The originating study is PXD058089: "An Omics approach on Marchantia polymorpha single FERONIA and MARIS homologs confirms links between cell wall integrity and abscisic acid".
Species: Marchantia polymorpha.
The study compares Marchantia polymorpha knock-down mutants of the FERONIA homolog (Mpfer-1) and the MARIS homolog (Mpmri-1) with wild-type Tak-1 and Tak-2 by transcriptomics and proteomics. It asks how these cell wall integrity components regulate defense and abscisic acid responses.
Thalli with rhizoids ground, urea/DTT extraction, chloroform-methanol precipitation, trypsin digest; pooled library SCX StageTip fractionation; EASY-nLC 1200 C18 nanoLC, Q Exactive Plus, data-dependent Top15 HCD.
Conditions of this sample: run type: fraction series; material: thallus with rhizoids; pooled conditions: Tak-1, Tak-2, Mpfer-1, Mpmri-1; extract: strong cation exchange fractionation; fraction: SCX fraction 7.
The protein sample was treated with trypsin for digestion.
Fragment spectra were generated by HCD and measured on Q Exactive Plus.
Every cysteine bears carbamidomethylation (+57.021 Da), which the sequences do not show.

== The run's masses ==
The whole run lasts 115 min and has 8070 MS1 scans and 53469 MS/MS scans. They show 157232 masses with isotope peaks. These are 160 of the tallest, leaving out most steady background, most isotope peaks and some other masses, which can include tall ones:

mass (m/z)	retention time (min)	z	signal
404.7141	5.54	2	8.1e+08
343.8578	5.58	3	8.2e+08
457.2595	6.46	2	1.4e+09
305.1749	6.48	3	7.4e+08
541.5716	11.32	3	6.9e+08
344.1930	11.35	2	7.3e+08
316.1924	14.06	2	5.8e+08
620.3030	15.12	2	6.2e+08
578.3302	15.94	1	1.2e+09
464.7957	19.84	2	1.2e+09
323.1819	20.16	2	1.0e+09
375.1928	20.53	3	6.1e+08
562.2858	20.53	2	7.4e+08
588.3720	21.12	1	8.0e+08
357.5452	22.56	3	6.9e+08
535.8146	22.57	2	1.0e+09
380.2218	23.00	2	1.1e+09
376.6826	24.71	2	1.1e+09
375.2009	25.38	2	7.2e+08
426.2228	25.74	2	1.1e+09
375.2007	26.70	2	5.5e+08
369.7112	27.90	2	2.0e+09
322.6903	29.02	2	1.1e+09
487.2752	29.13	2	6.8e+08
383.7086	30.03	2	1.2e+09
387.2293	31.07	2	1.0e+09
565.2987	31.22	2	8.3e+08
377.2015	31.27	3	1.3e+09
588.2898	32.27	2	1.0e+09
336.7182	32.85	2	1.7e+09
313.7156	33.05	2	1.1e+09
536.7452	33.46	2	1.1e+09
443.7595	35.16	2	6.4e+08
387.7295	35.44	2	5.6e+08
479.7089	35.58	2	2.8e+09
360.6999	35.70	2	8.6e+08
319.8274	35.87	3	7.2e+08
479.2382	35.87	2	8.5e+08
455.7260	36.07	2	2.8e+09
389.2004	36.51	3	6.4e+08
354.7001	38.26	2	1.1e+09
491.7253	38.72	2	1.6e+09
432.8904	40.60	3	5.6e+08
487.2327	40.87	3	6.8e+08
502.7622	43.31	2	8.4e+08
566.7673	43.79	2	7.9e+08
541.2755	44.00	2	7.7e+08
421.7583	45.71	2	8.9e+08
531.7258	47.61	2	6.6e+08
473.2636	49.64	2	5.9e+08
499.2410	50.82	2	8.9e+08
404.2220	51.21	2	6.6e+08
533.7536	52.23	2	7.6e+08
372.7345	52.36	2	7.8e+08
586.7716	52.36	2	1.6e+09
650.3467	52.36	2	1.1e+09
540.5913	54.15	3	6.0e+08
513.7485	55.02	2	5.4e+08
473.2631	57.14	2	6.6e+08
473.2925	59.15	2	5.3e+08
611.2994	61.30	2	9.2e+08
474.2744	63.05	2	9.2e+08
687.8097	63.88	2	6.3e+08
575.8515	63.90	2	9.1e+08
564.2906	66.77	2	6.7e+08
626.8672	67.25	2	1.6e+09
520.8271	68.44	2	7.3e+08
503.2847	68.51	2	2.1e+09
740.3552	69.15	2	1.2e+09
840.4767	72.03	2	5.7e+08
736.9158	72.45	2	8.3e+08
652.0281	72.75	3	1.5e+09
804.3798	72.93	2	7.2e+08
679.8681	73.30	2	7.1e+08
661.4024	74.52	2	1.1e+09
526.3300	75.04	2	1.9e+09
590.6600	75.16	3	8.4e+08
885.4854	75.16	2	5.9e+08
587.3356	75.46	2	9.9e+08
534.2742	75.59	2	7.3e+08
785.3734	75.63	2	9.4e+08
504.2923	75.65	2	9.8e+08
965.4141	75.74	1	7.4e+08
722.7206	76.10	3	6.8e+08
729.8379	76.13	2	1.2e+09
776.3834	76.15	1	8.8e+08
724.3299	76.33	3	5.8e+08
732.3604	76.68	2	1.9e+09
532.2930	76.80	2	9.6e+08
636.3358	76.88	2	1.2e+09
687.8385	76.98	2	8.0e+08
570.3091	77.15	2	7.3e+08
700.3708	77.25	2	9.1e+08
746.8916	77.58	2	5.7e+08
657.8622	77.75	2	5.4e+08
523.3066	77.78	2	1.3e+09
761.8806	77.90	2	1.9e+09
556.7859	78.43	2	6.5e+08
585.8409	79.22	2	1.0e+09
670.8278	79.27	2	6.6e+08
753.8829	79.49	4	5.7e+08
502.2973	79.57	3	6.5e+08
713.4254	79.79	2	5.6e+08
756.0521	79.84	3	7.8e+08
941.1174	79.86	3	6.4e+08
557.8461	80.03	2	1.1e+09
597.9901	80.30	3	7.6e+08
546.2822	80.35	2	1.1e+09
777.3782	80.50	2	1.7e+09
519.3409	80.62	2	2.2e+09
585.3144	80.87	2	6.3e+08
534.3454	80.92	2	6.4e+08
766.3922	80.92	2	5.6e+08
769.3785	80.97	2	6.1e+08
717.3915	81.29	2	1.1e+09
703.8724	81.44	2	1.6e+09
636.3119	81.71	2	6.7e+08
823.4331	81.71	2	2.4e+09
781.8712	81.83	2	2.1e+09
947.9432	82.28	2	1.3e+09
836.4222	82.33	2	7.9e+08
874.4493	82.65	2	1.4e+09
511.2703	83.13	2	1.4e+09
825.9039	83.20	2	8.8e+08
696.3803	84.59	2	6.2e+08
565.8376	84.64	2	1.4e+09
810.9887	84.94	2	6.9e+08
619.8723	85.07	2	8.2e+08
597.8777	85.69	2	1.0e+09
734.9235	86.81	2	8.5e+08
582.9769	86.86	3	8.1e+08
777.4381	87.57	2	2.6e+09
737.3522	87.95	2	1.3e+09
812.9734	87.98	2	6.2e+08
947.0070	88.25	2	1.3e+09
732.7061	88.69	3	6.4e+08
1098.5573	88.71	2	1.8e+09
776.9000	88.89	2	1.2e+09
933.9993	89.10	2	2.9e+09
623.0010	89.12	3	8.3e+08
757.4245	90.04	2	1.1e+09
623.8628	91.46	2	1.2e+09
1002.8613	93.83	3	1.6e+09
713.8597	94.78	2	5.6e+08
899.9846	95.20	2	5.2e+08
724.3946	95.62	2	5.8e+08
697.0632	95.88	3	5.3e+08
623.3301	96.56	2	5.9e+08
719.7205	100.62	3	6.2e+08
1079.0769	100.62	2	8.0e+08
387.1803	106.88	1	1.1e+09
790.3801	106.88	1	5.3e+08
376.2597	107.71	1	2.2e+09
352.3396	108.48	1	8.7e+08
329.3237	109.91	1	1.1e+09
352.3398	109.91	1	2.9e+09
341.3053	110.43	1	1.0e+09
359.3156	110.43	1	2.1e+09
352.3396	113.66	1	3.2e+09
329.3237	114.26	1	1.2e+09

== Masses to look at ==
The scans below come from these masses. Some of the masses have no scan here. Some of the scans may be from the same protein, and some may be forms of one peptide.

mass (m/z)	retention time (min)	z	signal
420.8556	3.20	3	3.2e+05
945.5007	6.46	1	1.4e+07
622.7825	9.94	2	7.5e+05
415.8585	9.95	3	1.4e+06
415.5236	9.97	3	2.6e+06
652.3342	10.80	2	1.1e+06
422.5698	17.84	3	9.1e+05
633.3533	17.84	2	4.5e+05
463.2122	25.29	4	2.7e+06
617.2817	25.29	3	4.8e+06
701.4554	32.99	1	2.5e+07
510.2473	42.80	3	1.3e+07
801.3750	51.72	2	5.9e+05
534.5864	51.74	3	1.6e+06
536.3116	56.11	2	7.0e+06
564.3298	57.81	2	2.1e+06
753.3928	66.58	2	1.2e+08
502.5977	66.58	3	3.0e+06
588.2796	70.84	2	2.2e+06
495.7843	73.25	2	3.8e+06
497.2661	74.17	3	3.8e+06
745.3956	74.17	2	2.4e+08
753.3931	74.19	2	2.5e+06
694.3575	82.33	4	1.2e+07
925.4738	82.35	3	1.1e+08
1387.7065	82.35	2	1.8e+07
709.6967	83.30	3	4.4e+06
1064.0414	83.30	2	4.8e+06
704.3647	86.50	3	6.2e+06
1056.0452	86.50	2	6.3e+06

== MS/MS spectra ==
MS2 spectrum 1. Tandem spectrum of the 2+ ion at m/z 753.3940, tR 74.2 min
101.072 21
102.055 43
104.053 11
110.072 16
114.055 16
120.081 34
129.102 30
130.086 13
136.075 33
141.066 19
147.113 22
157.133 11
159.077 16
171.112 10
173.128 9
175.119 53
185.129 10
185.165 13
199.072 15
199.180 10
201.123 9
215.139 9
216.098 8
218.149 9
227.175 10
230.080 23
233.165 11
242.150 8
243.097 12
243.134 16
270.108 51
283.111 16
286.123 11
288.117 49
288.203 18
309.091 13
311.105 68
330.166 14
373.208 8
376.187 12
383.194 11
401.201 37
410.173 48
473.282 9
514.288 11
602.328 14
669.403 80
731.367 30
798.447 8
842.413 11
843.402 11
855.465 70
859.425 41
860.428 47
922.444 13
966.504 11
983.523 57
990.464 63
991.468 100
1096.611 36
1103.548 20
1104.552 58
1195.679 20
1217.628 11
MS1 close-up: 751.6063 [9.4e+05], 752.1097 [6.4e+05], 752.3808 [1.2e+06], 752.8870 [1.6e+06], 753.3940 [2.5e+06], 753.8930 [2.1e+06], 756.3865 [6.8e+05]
ID: YM[+15.9949]VIQGEPGQVLR
Estimated probability: 99%
Source protein: Profilin (AXG93_2015s1300, A0A176W451)
Labelled peaks:
175.119: y1
288.203: y2
669.403: y6
798.447: y7
855.465: y8
983.523: y9
1096.611: y10
1195.679: y11
311.105: b2
410.173: b3
966.504: y9-17
283.111: a2
101.072: imm Q
102.055: imm E
104.053: imm M
136.075: imm Y

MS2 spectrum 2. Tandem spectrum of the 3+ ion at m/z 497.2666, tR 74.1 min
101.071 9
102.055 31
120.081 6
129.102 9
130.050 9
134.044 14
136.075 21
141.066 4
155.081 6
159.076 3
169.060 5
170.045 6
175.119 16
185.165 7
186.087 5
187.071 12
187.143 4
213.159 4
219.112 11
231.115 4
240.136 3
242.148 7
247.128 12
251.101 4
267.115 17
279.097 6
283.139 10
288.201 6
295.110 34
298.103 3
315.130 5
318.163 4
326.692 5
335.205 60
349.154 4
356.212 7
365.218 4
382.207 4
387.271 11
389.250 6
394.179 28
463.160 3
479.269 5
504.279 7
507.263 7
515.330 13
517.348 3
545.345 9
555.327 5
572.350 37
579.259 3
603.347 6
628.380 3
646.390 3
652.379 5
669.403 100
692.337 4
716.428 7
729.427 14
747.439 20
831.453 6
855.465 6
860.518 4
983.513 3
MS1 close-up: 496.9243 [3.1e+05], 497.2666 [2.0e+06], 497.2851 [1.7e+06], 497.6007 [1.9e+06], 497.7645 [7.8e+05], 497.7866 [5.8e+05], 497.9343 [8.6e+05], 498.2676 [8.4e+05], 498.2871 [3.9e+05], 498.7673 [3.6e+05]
Compared with scan 1, the neutral mass is about 16.00 Da lighter. Shared peaks include that scan's y1, y2, y6 and y8. Moved by the same mass: scan 1's b2 to 295.110, b3 to 394.179.
ID: YMVIQGEPGQVLR
Estimated probability: 99%
Source protein: Profilin (AXG93_2015s1300, A0A176W451)
Labelled peaks:
175.119: y1
288.201: y2
387.271: y3
515.330: y4
572.350: y5
669.403: y6
335.205: y6(2+)
855.465: y8
295.110: b2
394.179: b3
507.263: b4
692.337: b6
555.327: y5-17
652.379: y6-17
326.692: y6-17(2+)
267.115: a2
479.269: a4
155.081: int(PG)
159.076: int(GE-28)
169.060: int(GE-18)
185.165: int(VI-28)
186.087: int(QG)
187.071: int(GE)
213.159: int(VI)
231.115: int(MV)
242.148: int(IQ)
283.139: int(PGQ)
315.130: int(QGE)
382.207: int(PGQV)
101.071: imm Q
102.055: imm E
136.075: imm Y

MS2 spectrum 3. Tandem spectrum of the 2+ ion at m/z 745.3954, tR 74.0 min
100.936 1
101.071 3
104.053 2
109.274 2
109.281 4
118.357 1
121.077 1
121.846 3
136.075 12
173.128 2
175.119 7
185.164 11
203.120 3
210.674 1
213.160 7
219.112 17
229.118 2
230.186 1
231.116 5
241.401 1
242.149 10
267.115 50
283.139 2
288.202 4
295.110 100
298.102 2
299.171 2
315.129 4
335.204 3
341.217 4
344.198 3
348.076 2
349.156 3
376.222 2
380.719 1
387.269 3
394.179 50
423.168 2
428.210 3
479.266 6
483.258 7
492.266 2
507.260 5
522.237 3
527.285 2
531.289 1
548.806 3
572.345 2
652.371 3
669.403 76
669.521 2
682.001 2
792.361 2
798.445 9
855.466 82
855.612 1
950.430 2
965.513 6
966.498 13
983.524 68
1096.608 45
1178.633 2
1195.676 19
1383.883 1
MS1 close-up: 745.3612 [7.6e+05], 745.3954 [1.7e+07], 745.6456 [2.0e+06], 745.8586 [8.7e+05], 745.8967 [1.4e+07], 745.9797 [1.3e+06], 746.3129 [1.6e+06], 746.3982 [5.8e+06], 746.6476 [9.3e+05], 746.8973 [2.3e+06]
The same neutral mass as scan 2, at another charge and at about the same time. Shared peaks include scan 2's b4, y1, y2, y3, y5, y6, y6(2+) and y8.
ID: YMVIQGEPGQVLR
Estimated probability: 99%
Source protein: Profilin (AXG93_2015s1300, A0A176W451)
Labelled peaks:
175.119: y1
288.202: y2
387.269: y3
572.345: y5
669.403: y6
335.204: y6(2+)
798.445: y7
855.466: y8
983.524: y9
492.266: y9(2+)
1096.608: y10
548.806: y10(2+)
1195.676: y11
295.110: b2
394.179: b3
507.260: b4
652.371: y6-17
965.513: y9-18
966.498: y9-17
483.258: y9-18(2+)
267.115: a2
479.266: a4
185.164: int(VI-28)
203.120: int(MV-28)
213.160: int(VI)
231.116: int(MV)
242.149: int(IQ)
283.139: int(PGQ)
299.171: int(IQG)
315.129: int(QGE)
341.217: int(VIQ)
344.198: int(MVI)
428.210: int(IQGE)
101.071: imm Q
104.053: imm M
136.075: imm Y

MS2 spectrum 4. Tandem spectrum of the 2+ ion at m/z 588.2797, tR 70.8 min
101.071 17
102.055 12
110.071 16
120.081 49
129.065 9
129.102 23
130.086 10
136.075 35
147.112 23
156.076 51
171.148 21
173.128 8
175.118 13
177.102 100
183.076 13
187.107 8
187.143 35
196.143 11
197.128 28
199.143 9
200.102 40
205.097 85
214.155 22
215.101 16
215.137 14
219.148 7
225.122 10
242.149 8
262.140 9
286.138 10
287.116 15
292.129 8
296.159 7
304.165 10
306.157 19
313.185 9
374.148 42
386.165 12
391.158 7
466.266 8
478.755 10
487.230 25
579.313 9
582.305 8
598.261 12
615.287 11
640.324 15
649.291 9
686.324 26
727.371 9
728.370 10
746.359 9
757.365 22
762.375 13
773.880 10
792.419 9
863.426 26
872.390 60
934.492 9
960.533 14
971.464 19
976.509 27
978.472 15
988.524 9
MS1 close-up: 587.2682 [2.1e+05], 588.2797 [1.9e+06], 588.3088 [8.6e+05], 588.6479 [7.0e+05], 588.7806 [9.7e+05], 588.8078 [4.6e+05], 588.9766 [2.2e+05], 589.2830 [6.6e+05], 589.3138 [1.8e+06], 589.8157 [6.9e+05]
ID: GFVDAAQISMH
Estimated probability: 99%
Source protein: Profilin (AXG93_2015s1300, A0A176W451)
Labelled peaks:
156.076: y1
287.116: y2
374.148: y3
487.230: y4
615.287: y5
686.324: y6
757.365: y7
872.390: y8
971.464: y9
205.097: b2
304.165: b3
598.261: y5-17
177.102: a2
187.107: int(VD-28)
200.102: int(AQ)
214.155: int(QI-28)
215.101: int(VD)
242.149: int(QI)
286.138: int(VDA)
313.185: int(AQI)
386.165: int(DAAQ)
101.071: imm Q
110.071: imm H
120.081: imm F

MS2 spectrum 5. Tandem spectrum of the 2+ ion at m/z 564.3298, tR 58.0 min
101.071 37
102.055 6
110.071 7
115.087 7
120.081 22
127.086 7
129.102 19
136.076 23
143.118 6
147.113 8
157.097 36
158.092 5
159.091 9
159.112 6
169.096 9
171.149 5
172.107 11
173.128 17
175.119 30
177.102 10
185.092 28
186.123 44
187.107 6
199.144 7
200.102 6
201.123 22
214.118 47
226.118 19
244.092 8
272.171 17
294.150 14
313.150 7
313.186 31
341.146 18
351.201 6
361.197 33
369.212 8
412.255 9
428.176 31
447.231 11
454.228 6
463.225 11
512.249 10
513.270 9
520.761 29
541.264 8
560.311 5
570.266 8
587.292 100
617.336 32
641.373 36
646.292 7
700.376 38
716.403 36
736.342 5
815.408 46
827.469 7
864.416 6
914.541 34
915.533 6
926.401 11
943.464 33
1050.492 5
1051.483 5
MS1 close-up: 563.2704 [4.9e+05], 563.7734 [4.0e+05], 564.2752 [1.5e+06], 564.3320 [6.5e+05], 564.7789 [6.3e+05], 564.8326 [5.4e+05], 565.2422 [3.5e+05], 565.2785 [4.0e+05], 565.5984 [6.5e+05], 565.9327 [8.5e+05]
ID: NVVVVGLGASGR
Estimated probability: 99%
Source protein: UDP-N-acetylmuramoyl-L-alanine--D-glutamate ligase (Mp_7g01520, A0AAF6BV27)
Labelled peaks:
175.119: y1
447.231: y5
560.311: y6
617.336: y7
716.403: y8
914.541: y10
214.118: b2
313.186: b3
412.255: b4
158.092: y1-17
186.123: a2
Probable co-eluting peptide: SPQDIPEWR (2+), giving b2 185.092, b3 313.150, y2 361.197, b4 428.176, b5 541.264, y4 587.292, y5 700.376, y6 815.408, y7 943.464

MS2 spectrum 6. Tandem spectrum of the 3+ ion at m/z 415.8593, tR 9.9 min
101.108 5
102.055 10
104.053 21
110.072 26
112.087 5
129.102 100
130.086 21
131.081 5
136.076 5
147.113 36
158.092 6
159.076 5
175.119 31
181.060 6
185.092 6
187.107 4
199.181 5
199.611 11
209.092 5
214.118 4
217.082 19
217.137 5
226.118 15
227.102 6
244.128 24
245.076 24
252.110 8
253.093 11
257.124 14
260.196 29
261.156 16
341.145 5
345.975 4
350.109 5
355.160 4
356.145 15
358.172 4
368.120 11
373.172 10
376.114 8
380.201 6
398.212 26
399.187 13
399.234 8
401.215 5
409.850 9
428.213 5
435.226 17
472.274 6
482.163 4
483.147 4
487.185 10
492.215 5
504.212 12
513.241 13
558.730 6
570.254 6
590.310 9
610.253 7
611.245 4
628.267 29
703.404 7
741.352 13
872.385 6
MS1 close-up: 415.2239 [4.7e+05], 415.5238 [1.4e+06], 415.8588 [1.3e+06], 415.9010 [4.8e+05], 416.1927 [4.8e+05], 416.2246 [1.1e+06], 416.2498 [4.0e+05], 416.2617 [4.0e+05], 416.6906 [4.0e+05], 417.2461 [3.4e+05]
ID: KDEMLDDHNK as its M+1 isotope
Estimated probability: 99%
Source protein: 1-acylglycerol-3-phosphate O-acyltransferase (AXG93_3242s1290, A0A176WHA5)
Labelled peaks:
147.113: y1
261.156: y2
131.081: y2(2+)
398.212: y3
199.611: y3(2+)
513.241: y4
257.124: y4(2+)
628.267: y5
741.352: y6
872.385: y7
558.730: y9(2+)
244.128: b2
373.172: b3
504.212: b4
129.102: y1-18
130.086: y1-17
380.201: y3-18
610.253: y5-18
611.245: y5-17
492.215: y8-18(2+)
226.118: b2-18
227.102: b2-17
355.160: b3-18
356.145: b3-17
487.185: b4-17
101.108: a1
409.850: prec-17(3+)
217.082: int(DE-28)
245.076: int(DE)
252.110: int(HN)
253.093: int(DH)
368.120: int(DDH)
376.114: int(DEM)
482.163: int(DDHN)
102.055: imm E
104.053: imm M
110.072: imm H

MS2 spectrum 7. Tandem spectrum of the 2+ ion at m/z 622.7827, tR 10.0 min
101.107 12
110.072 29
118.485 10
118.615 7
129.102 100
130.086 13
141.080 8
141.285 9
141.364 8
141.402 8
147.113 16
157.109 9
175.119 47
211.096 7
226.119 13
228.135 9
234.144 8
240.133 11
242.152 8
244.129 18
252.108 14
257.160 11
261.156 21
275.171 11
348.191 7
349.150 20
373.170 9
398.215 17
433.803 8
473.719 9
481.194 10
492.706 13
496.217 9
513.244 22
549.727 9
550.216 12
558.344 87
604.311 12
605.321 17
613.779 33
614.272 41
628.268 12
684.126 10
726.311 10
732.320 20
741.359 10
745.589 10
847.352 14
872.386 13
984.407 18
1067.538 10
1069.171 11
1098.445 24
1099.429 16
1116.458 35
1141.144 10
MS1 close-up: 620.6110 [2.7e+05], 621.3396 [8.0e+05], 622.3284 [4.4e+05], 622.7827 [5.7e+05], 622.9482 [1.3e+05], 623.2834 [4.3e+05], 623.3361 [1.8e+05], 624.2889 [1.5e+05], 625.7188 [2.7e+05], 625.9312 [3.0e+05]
ID: KDEMLDDHNK
Estimated probability: 99%
Source protein: 1-acylglycerol-3-phosphate O-acyltransferase (AXG93_3242s1290, A0A176WHA5)
Labelled peaks:
147.113: y1
261.156: y2
398.215: y3
513.244: y4
628.268: y5
741.359: y6
872.386: y7
1116.458: y9
244.129: b2
373.170: b3
732.320: b6
847.352: b7
984.407: b8
492.706: b8(2+)
1098.445: b9
549.727: b9(2+)
129.102: y1-18
130.086: y1-17
496.217: y4-17
1099.429: y9-17
550.216: y9-17(2+)
226.119: b2-18
101.107: a1
613.779: prec-18(2+)
614.272: prec-17(2+)
252.108: int(HN)
110.072: imm H

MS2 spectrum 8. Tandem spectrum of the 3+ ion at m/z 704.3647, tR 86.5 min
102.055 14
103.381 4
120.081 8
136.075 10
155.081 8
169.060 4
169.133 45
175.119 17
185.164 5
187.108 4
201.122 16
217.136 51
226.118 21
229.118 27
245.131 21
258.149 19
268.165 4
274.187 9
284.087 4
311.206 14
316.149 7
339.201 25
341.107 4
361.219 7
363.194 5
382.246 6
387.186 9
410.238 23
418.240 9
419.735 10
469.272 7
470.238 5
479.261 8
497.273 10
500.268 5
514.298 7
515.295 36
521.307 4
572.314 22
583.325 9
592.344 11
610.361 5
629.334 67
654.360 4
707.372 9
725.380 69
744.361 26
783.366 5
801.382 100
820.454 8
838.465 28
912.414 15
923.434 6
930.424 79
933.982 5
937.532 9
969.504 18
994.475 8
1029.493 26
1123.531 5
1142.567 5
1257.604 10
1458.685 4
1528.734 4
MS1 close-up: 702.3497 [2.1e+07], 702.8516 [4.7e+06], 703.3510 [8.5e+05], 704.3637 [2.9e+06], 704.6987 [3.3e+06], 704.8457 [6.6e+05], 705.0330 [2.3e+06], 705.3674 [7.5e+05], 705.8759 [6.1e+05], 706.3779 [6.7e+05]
ID: LMPGAIASIDIVEGDGGPGSVR
Estimated probability: 99%
Source protein: Bet v I/Major latex protein domain-containing protein (AXG93_4776s1180, A0A176VS91)
Labelled peaks:
175.119: y1
274.187: y2
361.219: y3
418.240: y4
515.295: y5
258.149: y5(2+)
572.314: y6
629.334: y7
744.361: y8
801.382: y9
930.424: y10
1029.493: y11
1142.567: y12
1257.604: y13
933.982: y20(2+)
245.131: b2
470.238: b5
583.325: b6
654.360: b7
969.504: b10
783.366: y9-18
912.414: y10-18
217.136: a2
155.081: int(PG)
187.108: int(SV)
201.122: int(SI)
226.118: int(PGA)
229.118: int(ID)
316.149: int(SID)
339.201: int(PGAI)
387.186: int(ASID)
410.238: int(PGAIA)
497.273: int(PGAIAS)
102.055: imm E

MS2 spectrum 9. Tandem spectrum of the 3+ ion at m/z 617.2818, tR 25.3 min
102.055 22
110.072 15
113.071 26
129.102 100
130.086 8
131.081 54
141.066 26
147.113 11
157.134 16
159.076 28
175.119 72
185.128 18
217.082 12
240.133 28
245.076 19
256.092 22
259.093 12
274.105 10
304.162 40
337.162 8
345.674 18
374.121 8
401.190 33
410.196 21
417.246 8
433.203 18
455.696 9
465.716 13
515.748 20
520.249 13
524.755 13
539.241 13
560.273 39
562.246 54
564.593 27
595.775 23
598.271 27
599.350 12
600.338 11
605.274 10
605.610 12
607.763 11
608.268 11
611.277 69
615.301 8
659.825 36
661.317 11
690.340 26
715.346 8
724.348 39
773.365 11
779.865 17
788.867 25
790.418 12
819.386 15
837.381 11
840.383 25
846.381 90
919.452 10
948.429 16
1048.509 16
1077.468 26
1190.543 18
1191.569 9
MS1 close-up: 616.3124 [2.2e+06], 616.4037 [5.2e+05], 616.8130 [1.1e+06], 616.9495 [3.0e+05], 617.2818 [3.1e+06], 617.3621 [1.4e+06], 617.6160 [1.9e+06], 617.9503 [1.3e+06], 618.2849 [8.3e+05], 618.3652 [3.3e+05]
ID: GTDEEKIEEEKEEER
Estimated probability: 99%
Source protein: Rieske domain-containing protein (AXG93_3658s1160, A0A176VKD8)
Labelled peaks:
175.119: y1
304.162: y2
433.203: y3
562.246: y4
690.340: y5
345.674: y5(2+)
819.386: y6
410.196: y6(2+)
948.429: y7
1077.468: y8
539.241: y8(2+)
1190.543: y9
595.775: y9(2+)
659.825: y10(2+)
724.348: y11(2+)
788.867: y12(2+)
846.381: y13(2+)
564.593: y13(3+)
598.271: y14(3+)
159.076: b2
274.105: b3
773.365: b7
337.162: y5-17(2+)
401.190: y6-18(2+)
465.716: y7-18(2+)
715.346: y11-18(2+)
779.865: y12-18(2+)
837.381: y13-18(2+)
141.066: b2-18
256.092: b3-18
131.081: a2
611.277: prec-18(3+)
217.082: int(TD)
245.076: int(DE)
259.093: int(EE)
374.121: int(DEE)
102.055: imm E

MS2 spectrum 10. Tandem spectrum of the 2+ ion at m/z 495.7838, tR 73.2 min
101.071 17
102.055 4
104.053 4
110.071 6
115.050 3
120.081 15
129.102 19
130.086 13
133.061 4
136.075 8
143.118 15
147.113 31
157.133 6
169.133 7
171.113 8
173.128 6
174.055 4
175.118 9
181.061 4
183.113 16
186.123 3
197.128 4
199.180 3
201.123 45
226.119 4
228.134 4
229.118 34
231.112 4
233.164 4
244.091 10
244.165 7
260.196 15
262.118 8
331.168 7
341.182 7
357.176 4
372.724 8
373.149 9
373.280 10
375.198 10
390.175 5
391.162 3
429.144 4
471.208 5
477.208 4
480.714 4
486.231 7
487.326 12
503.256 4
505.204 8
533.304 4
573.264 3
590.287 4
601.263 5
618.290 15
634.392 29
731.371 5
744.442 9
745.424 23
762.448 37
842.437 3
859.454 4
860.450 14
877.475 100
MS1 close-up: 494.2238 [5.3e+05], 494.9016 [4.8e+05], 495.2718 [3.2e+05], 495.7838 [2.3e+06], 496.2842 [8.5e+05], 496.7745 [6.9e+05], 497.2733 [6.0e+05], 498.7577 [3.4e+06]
ID: IDQFNLLK
Estimated probability: 99%
Source protein: NAD(P)H-quinone oxidoreductase subunit 4L, chloroplastic (ndhE, P06260)
Labelled peaks:
147.113: y1
260.196: y2
373.280: y3
487.326: y4
244.165: y4(2+)
634.392: y5
762.448: y6
877.475: y7
229.118: b2
357.176: b3
618.290: b5
731.371: b6
129.102: y1-18
130.086: y1-17
745.424: y6-17
860.450: y7-17
486.231: b4-18
601.263: b5-17
201.123: a2
228.134: int(NL)
244.091: int(DQ)
262.118: int(FN)
390.175: int(QFN)
391.162: int(DQF)
505.204: int(DQFN)
101.071: imm Q
120.081: imm F

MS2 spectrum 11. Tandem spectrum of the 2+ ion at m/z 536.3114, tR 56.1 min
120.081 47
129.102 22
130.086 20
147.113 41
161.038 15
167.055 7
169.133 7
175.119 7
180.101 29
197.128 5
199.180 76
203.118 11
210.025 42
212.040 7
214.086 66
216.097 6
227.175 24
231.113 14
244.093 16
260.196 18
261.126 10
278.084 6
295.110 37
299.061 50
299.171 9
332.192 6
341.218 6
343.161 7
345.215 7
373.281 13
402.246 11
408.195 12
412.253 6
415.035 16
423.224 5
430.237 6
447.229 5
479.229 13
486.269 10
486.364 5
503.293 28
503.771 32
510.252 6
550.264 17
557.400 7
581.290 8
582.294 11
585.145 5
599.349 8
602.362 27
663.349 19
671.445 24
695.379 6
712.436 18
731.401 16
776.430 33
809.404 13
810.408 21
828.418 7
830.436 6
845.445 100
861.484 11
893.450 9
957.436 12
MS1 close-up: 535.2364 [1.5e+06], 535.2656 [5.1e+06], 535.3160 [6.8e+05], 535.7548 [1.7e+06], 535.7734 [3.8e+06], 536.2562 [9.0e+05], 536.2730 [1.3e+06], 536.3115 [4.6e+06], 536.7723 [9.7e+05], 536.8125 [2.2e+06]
ID: LINEVTGGLR
Estimated probability: 99%
Source protein: Strictosidine synthase conserved region domain-containing protein (AXG93_1593s1400, A0A176WNJ3)
Labelled peaks:
175.119: y1
402.246: y4
503.293: y5
602.362: y6
731.401: y7
845.445: y8
423.224: y8(2+)
227.175: b2
341.218: b3
486.269: y5-17
828.418: y8-17
199.180: a2
216.097: int(TGG)
343.161: int(NEV)
Probable co-eluting peptide: FM[+15.9949]LLAM[+15.9949]QGK (2+), giving y1 147.113, b2 295.110, y3 332.192, b3 408.195, y4 479.229, y5 550.264, y6 663.349, y7 776.430

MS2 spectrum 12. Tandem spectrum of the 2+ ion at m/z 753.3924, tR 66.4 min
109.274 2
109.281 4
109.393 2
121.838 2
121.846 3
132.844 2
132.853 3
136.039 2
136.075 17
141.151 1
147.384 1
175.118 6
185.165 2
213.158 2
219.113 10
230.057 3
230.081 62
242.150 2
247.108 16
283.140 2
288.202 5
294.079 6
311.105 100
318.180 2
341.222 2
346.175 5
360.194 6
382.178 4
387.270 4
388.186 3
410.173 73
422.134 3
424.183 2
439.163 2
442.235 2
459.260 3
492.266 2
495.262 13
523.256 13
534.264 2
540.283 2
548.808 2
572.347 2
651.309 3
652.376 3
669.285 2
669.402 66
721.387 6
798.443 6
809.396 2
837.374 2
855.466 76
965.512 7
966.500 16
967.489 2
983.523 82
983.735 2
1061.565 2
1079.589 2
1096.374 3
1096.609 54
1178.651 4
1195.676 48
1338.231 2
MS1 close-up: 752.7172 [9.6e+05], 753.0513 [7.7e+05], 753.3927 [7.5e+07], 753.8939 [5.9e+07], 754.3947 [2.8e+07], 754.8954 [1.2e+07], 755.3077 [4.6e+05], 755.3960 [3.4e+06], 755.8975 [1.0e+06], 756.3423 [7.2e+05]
Same precursor as scan 1, but 8 min earlier. Recurring here: that scan's y1, y2, y6, y7, y8, y9, y10 and y11.
ID: YM[+15.9949]VIQGEPGQVLR
Estimated probability: 99%
Source protein: Profilin (AXG93_2015s1300, A0A176W451)
Labelled peaks:
175.118: y1
288.202: y2
387.270: y3
572.347: y5
669.402: y6
798.443: y7
855.466: y8
983.523: y9
492.266: y9(2+)
1096.609: y10
548.808: y10(2+)
1195.676: y11
311.105: b2
410.173: b3
523.256: b4
651.309: b5
837.374: b7
652.376: y6-17
965.512: y9-18
966.500: y9-17
1079.589: y10-17
1178.651: y11-17
247.108: b2-64
346.175: b3-64
459.260: b4-64
382.178: a3
495.262: a4
721.387: prec-64(2+)
185.165: int(VI-28)
213.158: int(VI)
242.150: int(IQ)
283.140: int(PGQ)
360.194: int(M[+15.9949]VI)
136.075: imm Y

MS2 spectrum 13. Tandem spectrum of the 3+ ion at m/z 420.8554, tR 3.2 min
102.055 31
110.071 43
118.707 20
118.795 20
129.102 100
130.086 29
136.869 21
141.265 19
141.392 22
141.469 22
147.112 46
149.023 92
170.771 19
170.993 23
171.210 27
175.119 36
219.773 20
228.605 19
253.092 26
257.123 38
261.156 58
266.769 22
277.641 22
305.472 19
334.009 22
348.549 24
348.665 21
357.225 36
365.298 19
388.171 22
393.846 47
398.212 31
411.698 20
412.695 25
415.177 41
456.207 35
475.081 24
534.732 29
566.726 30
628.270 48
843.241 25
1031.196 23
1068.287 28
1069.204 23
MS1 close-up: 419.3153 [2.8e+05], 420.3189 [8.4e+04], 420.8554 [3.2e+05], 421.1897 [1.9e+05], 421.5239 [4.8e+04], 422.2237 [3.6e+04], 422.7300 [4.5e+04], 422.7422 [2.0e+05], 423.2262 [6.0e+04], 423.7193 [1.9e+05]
Relative to scan 7, this peptide measures about 15.99 Da heavier. Recurring here: scan 7's y1, y2, y3 and y5.
ID: KDEM[+15.9949]LDDHNK
Estimated probability: 99%
Source protein: 1-acylglycerol-3-phosphate O-acyltransferase (AXG93_3242s1290, A0A176WHA5)
Labelled peaks:
147.112: y1
261.156: y2
398.212: y3
257.123: y4(2+)
628.270: y5
566.726: y9(2+)
129.102: y1-18
130.086: y1-17
534.732: y9-64(2+)
456.207: b4-64
415.177: prec-17(3+)
102.055: imm E
110.071: imm H

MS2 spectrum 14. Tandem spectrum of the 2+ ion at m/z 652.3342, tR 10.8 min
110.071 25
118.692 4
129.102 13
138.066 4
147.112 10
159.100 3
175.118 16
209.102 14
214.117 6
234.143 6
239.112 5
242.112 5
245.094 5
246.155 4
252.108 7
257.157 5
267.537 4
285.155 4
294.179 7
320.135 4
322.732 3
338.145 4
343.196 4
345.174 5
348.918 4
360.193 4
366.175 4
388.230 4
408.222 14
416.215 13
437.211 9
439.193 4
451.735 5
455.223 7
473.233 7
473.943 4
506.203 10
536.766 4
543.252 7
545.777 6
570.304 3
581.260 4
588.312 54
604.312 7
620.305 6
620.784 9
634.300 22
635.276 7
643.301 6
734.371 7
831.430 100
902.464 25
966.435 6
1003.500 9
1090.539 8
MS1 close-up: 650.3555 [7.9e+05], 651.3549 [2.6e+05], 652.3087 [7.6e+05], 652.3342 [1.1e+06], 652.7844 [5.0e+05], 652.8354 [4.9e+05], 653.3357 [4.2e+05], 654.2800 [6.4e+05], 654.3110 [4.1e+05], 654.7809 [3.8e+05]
ID: GGVSTAPGETGSKR
Estimated probability: 90%
Source protein: Cupin type-1 domain-containing protein (AXG93_2253s1160, A0A176VU84)
Labelled peaks:
175.118: y1
734.371: y7
831.430: y8
416.215: y8(2+)
902.464: y9
451.735: y9(2+)
1003.500: y10
1090.539: y11
545.777: y11(2+)
214.117: b3
473.233: b6
536.766: y11-18(2+)
455.223: b6-18
345.174: int(GVST)

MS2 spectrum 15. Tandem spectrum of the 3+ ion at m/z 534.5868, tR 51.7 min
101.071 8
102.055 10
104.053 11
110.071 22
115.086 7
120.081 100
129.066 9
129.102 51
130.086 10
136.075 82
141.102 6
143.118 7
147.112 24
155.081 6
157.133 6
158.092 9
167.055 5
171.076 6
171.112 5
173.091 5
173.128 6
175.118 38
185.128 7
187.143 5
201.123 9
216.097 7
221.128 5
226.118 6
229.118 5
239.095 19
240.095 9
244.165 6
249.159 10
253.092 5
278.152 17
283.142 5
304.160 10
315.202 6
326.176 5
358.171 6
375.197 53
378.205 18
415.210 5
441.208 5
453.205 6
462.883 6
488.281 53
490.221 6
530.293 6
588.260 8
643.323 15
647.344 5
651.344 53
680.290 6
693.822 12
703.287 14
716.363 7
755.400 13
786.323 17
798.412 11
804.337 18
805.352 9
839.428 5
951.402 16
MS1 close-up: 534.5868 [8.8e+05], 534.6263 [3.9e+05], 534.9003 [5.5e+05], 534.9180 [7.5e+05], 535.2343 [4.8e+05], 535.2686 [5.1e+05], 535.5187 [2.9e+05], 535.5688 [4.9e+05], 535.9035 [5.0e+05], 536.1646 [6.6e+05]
ID: KENSEDTFYLAER
Estimated probability: 99%
Source protein: Iron-sulfur cluster biosynthesis family protein (AXG93_1040s1130, A0A176VEX6)
Labelled peaks:
175.118: y1
304.160: y2
375.197: y3
488.281: y4
651.344: y5
326.176: y5(2+)
798.412: y6
588.260: b5
703.287: b6
804.337: b7
951.402: b8
158.092: y1-17
358.171: y3-17
441.208: b4-18
786.323: b7-18
157.133: int(LA-28)
185.128: int(LA)
102.055: imm E
120.081: imm F
136.075: imm Y

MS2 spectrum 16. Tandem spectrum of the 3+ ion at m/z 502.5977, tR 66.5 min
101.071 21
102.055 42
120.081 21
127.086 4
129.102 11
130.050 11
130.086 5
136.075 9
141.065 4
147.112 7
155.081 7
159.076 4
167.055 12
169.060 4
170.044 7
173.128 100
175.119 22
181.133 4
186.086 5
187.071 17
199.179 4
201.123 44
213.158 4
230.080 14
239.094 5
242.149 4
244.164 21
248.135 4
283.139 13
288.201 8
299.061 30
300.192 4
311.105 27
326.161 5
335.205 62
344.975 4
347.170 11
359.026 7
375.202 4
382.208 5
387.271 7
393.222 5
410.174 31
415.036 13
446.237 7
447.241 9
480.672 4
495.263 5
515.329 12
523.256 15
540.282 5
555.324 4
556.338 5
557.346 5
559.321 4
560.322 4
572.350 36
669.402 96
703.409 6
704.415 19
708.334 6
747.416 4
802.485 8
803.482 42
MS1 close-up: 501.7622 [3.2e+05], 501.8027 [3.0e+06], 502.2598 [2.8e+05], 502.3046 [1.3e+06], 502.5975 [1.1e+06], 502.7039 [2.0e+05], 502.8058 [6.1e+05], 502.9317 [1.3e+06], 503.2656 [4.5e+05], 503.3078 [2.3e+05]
The same neutral mass as scan 12, at another charge and at about the same time. The peaks in common include scan 12's b2, b3, b4, y1, y2, y3, y5 and y6.
ID: YM[+15.9949]VIQGEPGQVLR
Estimated probability: 99%
Source protein: Profilin (AXG93_2015s1300, A0A176W451)
Labelled peaks:
175.119: y1
288.201: y2
387.271: y3
515.329: y4
572.350: y5
669.402: y6
335.205: y6(2+)
311.105: b2
410.174: b3
523.256: b4
708.334: b6
555.324: y5-17
495.263: a4
283.139: int(PGQ)
382.208: int(PGQV)
101.071: imm Q
102.055: imm E
136.075: imm Y

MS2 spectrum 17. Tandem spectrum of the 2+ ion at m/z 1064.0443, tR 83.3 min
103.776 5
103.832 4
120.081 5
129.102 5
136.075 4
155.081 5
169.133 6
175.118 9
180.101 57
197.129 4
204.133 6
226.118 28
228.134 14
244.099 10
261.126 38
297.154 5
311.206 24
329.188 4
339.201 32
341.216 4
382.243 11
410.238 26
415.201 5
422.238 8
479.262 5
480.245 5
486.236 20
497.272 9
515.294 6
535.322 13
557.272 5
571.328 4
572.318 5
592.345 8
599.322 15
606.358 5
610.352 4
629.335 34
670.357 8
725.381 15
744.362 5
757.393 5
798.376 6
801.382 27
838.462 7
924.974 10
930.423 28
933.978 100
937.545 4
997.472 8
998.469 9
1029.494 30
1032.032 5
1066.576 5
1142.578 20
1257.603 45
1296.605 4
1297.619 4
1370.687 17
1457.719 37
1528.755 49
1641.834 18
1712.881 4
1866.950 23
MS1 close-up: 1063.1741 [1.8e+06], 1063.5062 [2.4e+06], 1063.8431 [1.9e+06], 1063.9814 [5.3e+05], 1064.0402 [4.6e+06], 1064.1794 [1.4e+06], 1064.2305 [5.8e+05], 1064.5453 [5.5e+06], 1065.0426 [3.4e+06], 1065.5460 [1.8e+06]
Relative to scan 8, the neutral mass is about 16.00 Da heavier. Recurring here: that scan's y7, y8, y9, y10, y11, y12, y13 and y20(2+). Shifted by that mass: scan 8's b2 to 261.126, b5 to 486.236, b6 to 599.322, b7 to 670.357.
ID: LM[+15.9949]PGAIASIDIVEGDGGPGSVR
Estimated probability: 99%
Source protein: Bet v I/Major latex protein domain-containing protein (AXG93_4776s1180, A0A176VS91)
Labelled peaks:
175.118: y1
515.294: y5
572.318: y6
629.335: y7
744.362: y8
801.382: y9
930.423: y10
1029.494: y11
1142.578: y12
1257.603: y13
1370.687: y14
1457.719: y15
1528.755: y16
1641.834: y17
1712.881: y18
1866.950: y20
933.978: y20(2+)
261.126: b2
415.201: b4
486.236: b5
599.322: b6
670.357: b7
757.393: b8
924.974: y20-18(2+)
197.129: b2-64
422.238: b5-64
535.322: b6-64
606.358: b7-64
571.328: a6
155.081: int(PG)
226.118: int(PGA)
339.201: int(PGAI)
410.238: int(PGAIA)
497.272: int(PGAIAS)
Probable co-eluting peptide: VQLADKYM[+15.9949]NEAALGDANADAIAQGNFFEGK (3+), giving y2 204.133, b2 228.134, b3 341.216, y4 480.245, y7 798.376, y9 997.472

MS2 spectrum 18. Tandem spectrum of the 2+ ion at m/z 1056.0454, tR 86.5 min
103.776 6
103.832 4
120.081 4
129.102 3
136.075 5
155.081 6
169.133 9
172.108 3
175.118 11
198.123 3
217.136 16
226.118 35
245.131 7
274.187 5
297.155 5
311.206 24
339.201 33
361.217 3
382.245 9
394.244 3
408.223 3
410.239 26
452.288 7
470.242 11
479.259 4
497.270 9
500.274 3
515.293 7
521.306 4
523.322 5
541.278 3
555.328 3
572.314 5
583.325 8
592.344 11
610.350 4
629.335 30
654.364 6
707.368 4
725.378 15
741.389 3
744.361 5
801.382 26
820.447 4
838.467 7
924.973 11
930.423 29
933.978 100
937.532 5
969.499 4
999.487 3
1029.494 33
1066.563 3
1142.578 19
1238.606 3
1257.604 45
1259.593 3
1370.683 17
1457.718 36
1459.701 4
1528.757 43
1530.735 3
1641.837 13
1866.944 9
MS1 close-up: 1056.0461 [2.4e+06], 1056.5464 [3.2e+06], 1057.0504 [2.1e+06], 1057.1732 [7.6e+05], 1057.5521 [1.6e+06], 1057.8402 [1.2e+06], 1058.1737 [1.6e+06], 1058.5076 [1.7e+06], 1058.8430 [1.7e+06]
The same neutral mass as scan 8, at another charge and at about the same time. Recurring here: that scan's y7, y8, y9, y10, y11, y12, y13 and y20(2+).
ID: LMPGAIASIDIVEGDGGPGSVR
Estimated probability: 99%
Source protein: Bet v I/Major latex protein domain-containing protein (AXG93_4776s1180, A0A176VS91)
Labelled peaks:
175.118: y1
274.187: y2
361.217: y3
515.293: y5
572.314: y6
629.335: y7
744.361: y8
801.382: y9
930.423: y10
1029.494: y11
1142.578: y12
1257.604: y13
1370.683: y14
1457.718: y15
1528.757: y16
1641.837: y17
1866.944: y20
933.978: y20(2+)
245.131: b2
470.242: b5
583.325: b6
654.364: b7
741.389: b8
969.499: b10
924.973: y20-18(2+)
217.136: a2
555.328: a6
155.081: int(PG)
226.118: int(PGA)
339.201: int(PGAI)
410.239: int(PGAIA)
497.270: int(PGAIAS)

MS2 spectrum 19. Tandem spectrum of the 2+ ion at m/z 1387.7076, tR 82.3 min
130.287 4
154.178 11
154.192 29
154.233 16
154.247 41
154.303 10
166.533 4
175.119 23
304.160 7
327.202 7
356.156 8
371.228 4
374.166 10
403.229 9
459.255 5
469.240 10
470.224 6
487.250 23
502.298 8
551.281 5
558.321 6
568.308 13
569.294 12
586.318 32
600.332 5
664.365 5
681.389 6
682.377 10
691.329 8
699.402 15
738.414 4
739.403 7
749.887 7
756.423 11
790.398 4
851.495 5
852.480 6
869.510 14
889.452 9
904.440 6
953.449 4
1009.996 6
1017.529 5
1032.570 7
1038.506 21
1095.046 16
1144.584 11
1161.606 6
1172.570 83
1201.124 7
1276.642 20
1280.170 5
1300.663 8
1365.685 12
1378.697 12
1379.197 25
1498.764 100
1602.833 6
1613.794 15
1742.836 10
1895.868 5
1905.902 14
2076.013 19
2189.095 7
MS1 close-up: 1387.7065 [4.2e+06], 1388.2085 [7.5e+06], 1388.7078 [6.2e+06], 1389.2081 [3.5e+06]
ID: TNSALVIGLYEDPTKPGECNIVVER
Estimated probability: 99%
Source protein: Profilin (AXG93_2015s1300, A0A176W451)
Labelled peaks:
175.119: y1
304.160: y2
403.229: y3
502.298: y4
889.452: y7
1172.570: y10
1300.663: y11
1498.764: y13
749.887: y13(2+)
1613.794: y14
1742.836: y15
1905.902: y16
953.449: y16(2+)
1009.996: y17(2+)
2076.013: y18
1038.506: y18(2+)
2189.095: y19
1095.046: y19(2+)
1144.584: y20(2+)
1201.124: y21(2+)
374.166: b4
487.250: b5
586.318: b6
699.402: b7
756.423: b8
869.510: b9
1032.570: b10
1161.606: b11
1276.642: b12
1602.833: b15
356.156: b4-18
469.240: b5-18
470.224: b5-17
568.308: b6-18
569.294: b6-17
681.389: b7-18
682.377: b7-17
738.414: b8-18
739.403: b8-17
851.495: b9-18
852.480: b9-17
459.255: a5
558.321: a6
1378.697: prec-18(2+)
1379.197: prec-17(2+)
327.202: int(PTK)
371.228: int(SALV)

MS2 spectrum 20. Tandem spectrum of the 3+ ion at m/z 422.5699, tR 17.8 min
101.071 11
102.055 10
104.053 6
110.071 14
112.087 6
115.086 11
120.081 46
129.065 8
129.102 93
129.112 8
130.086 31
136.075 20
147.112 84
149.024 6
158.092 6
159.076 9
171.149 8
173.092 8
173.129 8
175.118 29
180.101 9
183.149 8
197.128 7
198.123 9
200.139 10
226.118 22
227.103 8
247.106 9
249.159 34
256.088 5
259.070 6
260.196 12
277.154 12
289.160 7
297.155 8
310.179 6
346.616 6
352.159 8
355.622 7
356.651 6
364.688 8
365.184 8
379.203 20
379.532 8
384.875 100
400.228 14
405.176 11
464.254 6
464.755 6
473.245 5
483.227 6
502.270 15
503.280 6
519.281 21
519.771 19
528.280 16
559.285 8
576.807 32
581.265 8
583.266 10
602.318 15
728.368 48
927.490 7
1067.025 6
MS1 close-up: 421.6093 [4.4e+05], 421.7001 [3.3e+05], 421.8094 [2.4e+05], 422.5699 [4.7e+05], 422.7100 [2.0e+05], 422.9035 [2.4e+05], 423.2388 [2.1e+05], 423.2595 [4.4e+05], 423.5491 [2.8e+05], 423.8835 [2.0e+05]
ID: IPQAKPEGAQAR
Estimated probability: 99%
Source protein: Rieske domain-containing protein (AXG93_3658s1160, A0A176VKD8)
Labelled peaks:
175.118: y1
502.270: y5
728.368: y7
364.688: y7(2+)
927.490: y9
464.254: y9(2+)
528.280: y10(2+)
576.807: y11(2+)
384.875: y11(3+)
158.092: y1-17
519.281: y10-18(2+)
519.771: y10-17(2+)
183.149: a2
297.155: int(PQA)
101.071: imm Q
102.055: imm E
112.087: imm R-17
129.112: imm R
464.755: y9(2+) iso1

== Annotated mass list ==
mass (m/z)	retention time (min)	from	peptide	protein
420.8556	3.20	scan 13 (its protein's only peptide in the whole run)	KDEM[+15.9949]LDDHNK	1-acylglycerol-3-phosphate O-acyltransferase (A0A176WHA5) (rests on one peptide)
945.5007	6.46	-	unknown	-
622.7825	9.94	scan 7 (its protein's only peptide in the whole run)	KDEMLDDHNK	1-acylglycerol-3-phosphate O-acyltransferase (A0A176WHA5) (rests on one peptide)
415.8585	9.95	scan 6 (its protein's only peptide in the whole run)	KDEMLDDHNK as its M+1 isotope	1-acylglycerol-3-phosphate O-acyltransferase (A0A176WHA5) (rests on one peptide)
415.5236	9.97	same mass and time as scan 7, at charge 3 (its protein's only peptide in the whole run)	KDEMLDDHNK	1-acylglycerol-3-phosphate O-acyltransferase (A0A176WHA5) (rests on one peptide)
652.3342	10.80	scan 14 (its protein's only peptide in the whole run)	GGVSTAPGETGSKR	Cupin type-1 domain-containing protein (A0A176VU84) (rests on one peptide)
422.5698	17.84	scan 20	IPQAKPEGAQAR	Rieske domain-containing protein (A0A176VKD8)
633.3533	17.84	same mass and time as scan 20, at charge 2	IPQAKPEGAQAR	Rieske domain-containing protein (A0A176VKD8)
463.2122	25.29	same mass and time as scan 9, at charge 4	GTDEEKIEEEKEEER	Rieske domain-containing protein (A0A176VKD8)
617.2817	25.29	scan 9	GTDEEKIEEEKEEER	Rieske domain-containing protein (A0A176VKD8)
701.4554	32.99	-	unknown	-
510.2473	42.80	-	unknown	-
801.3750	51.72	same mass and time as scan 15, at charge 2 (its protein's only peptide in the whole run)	KENSEDTFYLAER	Iron-sulfur cluster biosynthesis family protein (A0A176VEX6) (rests on one peptide)
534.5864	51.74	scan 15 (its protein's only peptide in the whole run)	KENSEDTFYLAER	Iron-sulfur cluster biosynthesis family protein (A0A176VEX6) (rests on one peptide)
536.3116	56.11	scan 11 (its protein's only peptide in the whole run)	LINEVTGGLR	Strictosidine synthase conserved region domain-containing protein (A0A176WNJ3) (rests on one peptide)
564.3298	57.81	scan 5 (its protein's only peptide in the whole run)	NVVVVGLGASGR	UDP-N-acetylmuramoyl-L-alanine--D-glutamate ligase (A0AAF6BV27) (rests on one peptide)
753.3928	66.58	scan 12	YM[+15.9949]VIQGEPGQVLR	Profilin (A0A176W451)
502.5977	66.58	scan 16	YM[+15.9949]VIQGEPGQVLR	Profilin (A0A176W451)
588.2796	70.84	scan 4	GFVDAAQISMH	Profilin (A0A176W451)
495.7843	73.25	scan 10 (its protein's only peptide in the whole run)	IDQFNLLK	ndhE (rests on one peptide)
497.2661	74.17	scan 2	YMVIQGEPGQVLR	Profilin (A0A176W451)
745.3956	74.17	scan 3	YMVIQGEPGQVLR	Profilin (A0A176W451)
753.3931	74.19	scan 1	YM[+15.9949]VIQGEPGQVLR	Profilin (A0A176W451)
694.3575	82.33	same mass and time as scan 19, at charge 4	TNSALVIGLYEDPTKPGECNIVVER	Profilin (A0A176W451)
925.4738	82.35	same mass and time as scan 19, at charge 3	TNSALVIGLYEDPTKPGECNIVVER	Profilin (A0A176W451)
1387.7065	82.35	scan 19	TNSALVIGLYEDPTKPGECNIVVER	Profilin (A0A176W451)
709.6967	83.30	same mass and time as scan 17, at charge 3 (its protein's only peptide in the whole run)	LM[+15.9949]PGAIASIDIVEGDGGPGSVR	Bet v I/Major latex protein domain-containing protein (A0A176VS91) (rests on one peptide)
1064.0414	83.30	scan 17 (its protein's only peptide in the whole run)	LM[+15.9949]PGAIASIDIVEGDGGPGSVR	Bet v I/Major latex protein domain-containing protein (A0A176VS91) (rests on one peptide)
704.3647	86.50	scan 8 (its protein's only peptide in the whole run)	LMPGAIASIDIVEGDGGPGSVR	Bet v I/Major latex protein domain-containing protein (A0A176VS91) (rests on one peptide)
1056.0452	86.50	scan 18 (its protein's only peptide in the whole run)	LMPGAIASIDIVEGDGGPGSVR	Bet v I/Major latex protein domain-containing protein (A0A176VS91) (rests on one peptide)

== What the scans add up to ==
- Scans 1, 2, 3, 4, 12, 16 and 19: 3 peptides of Profilin (AXG93_2015s1300, A0A176W451). These scans cover residues 91-101, 110-122 and 135-159 of its 169 residues.
- Scans 9 and 20: 2 peptides of Rieske domain-containing protein (AXG93_3658s1160, A0A176VKD8). These scans cover residues 78-92 and 180-191 of its 583 residues.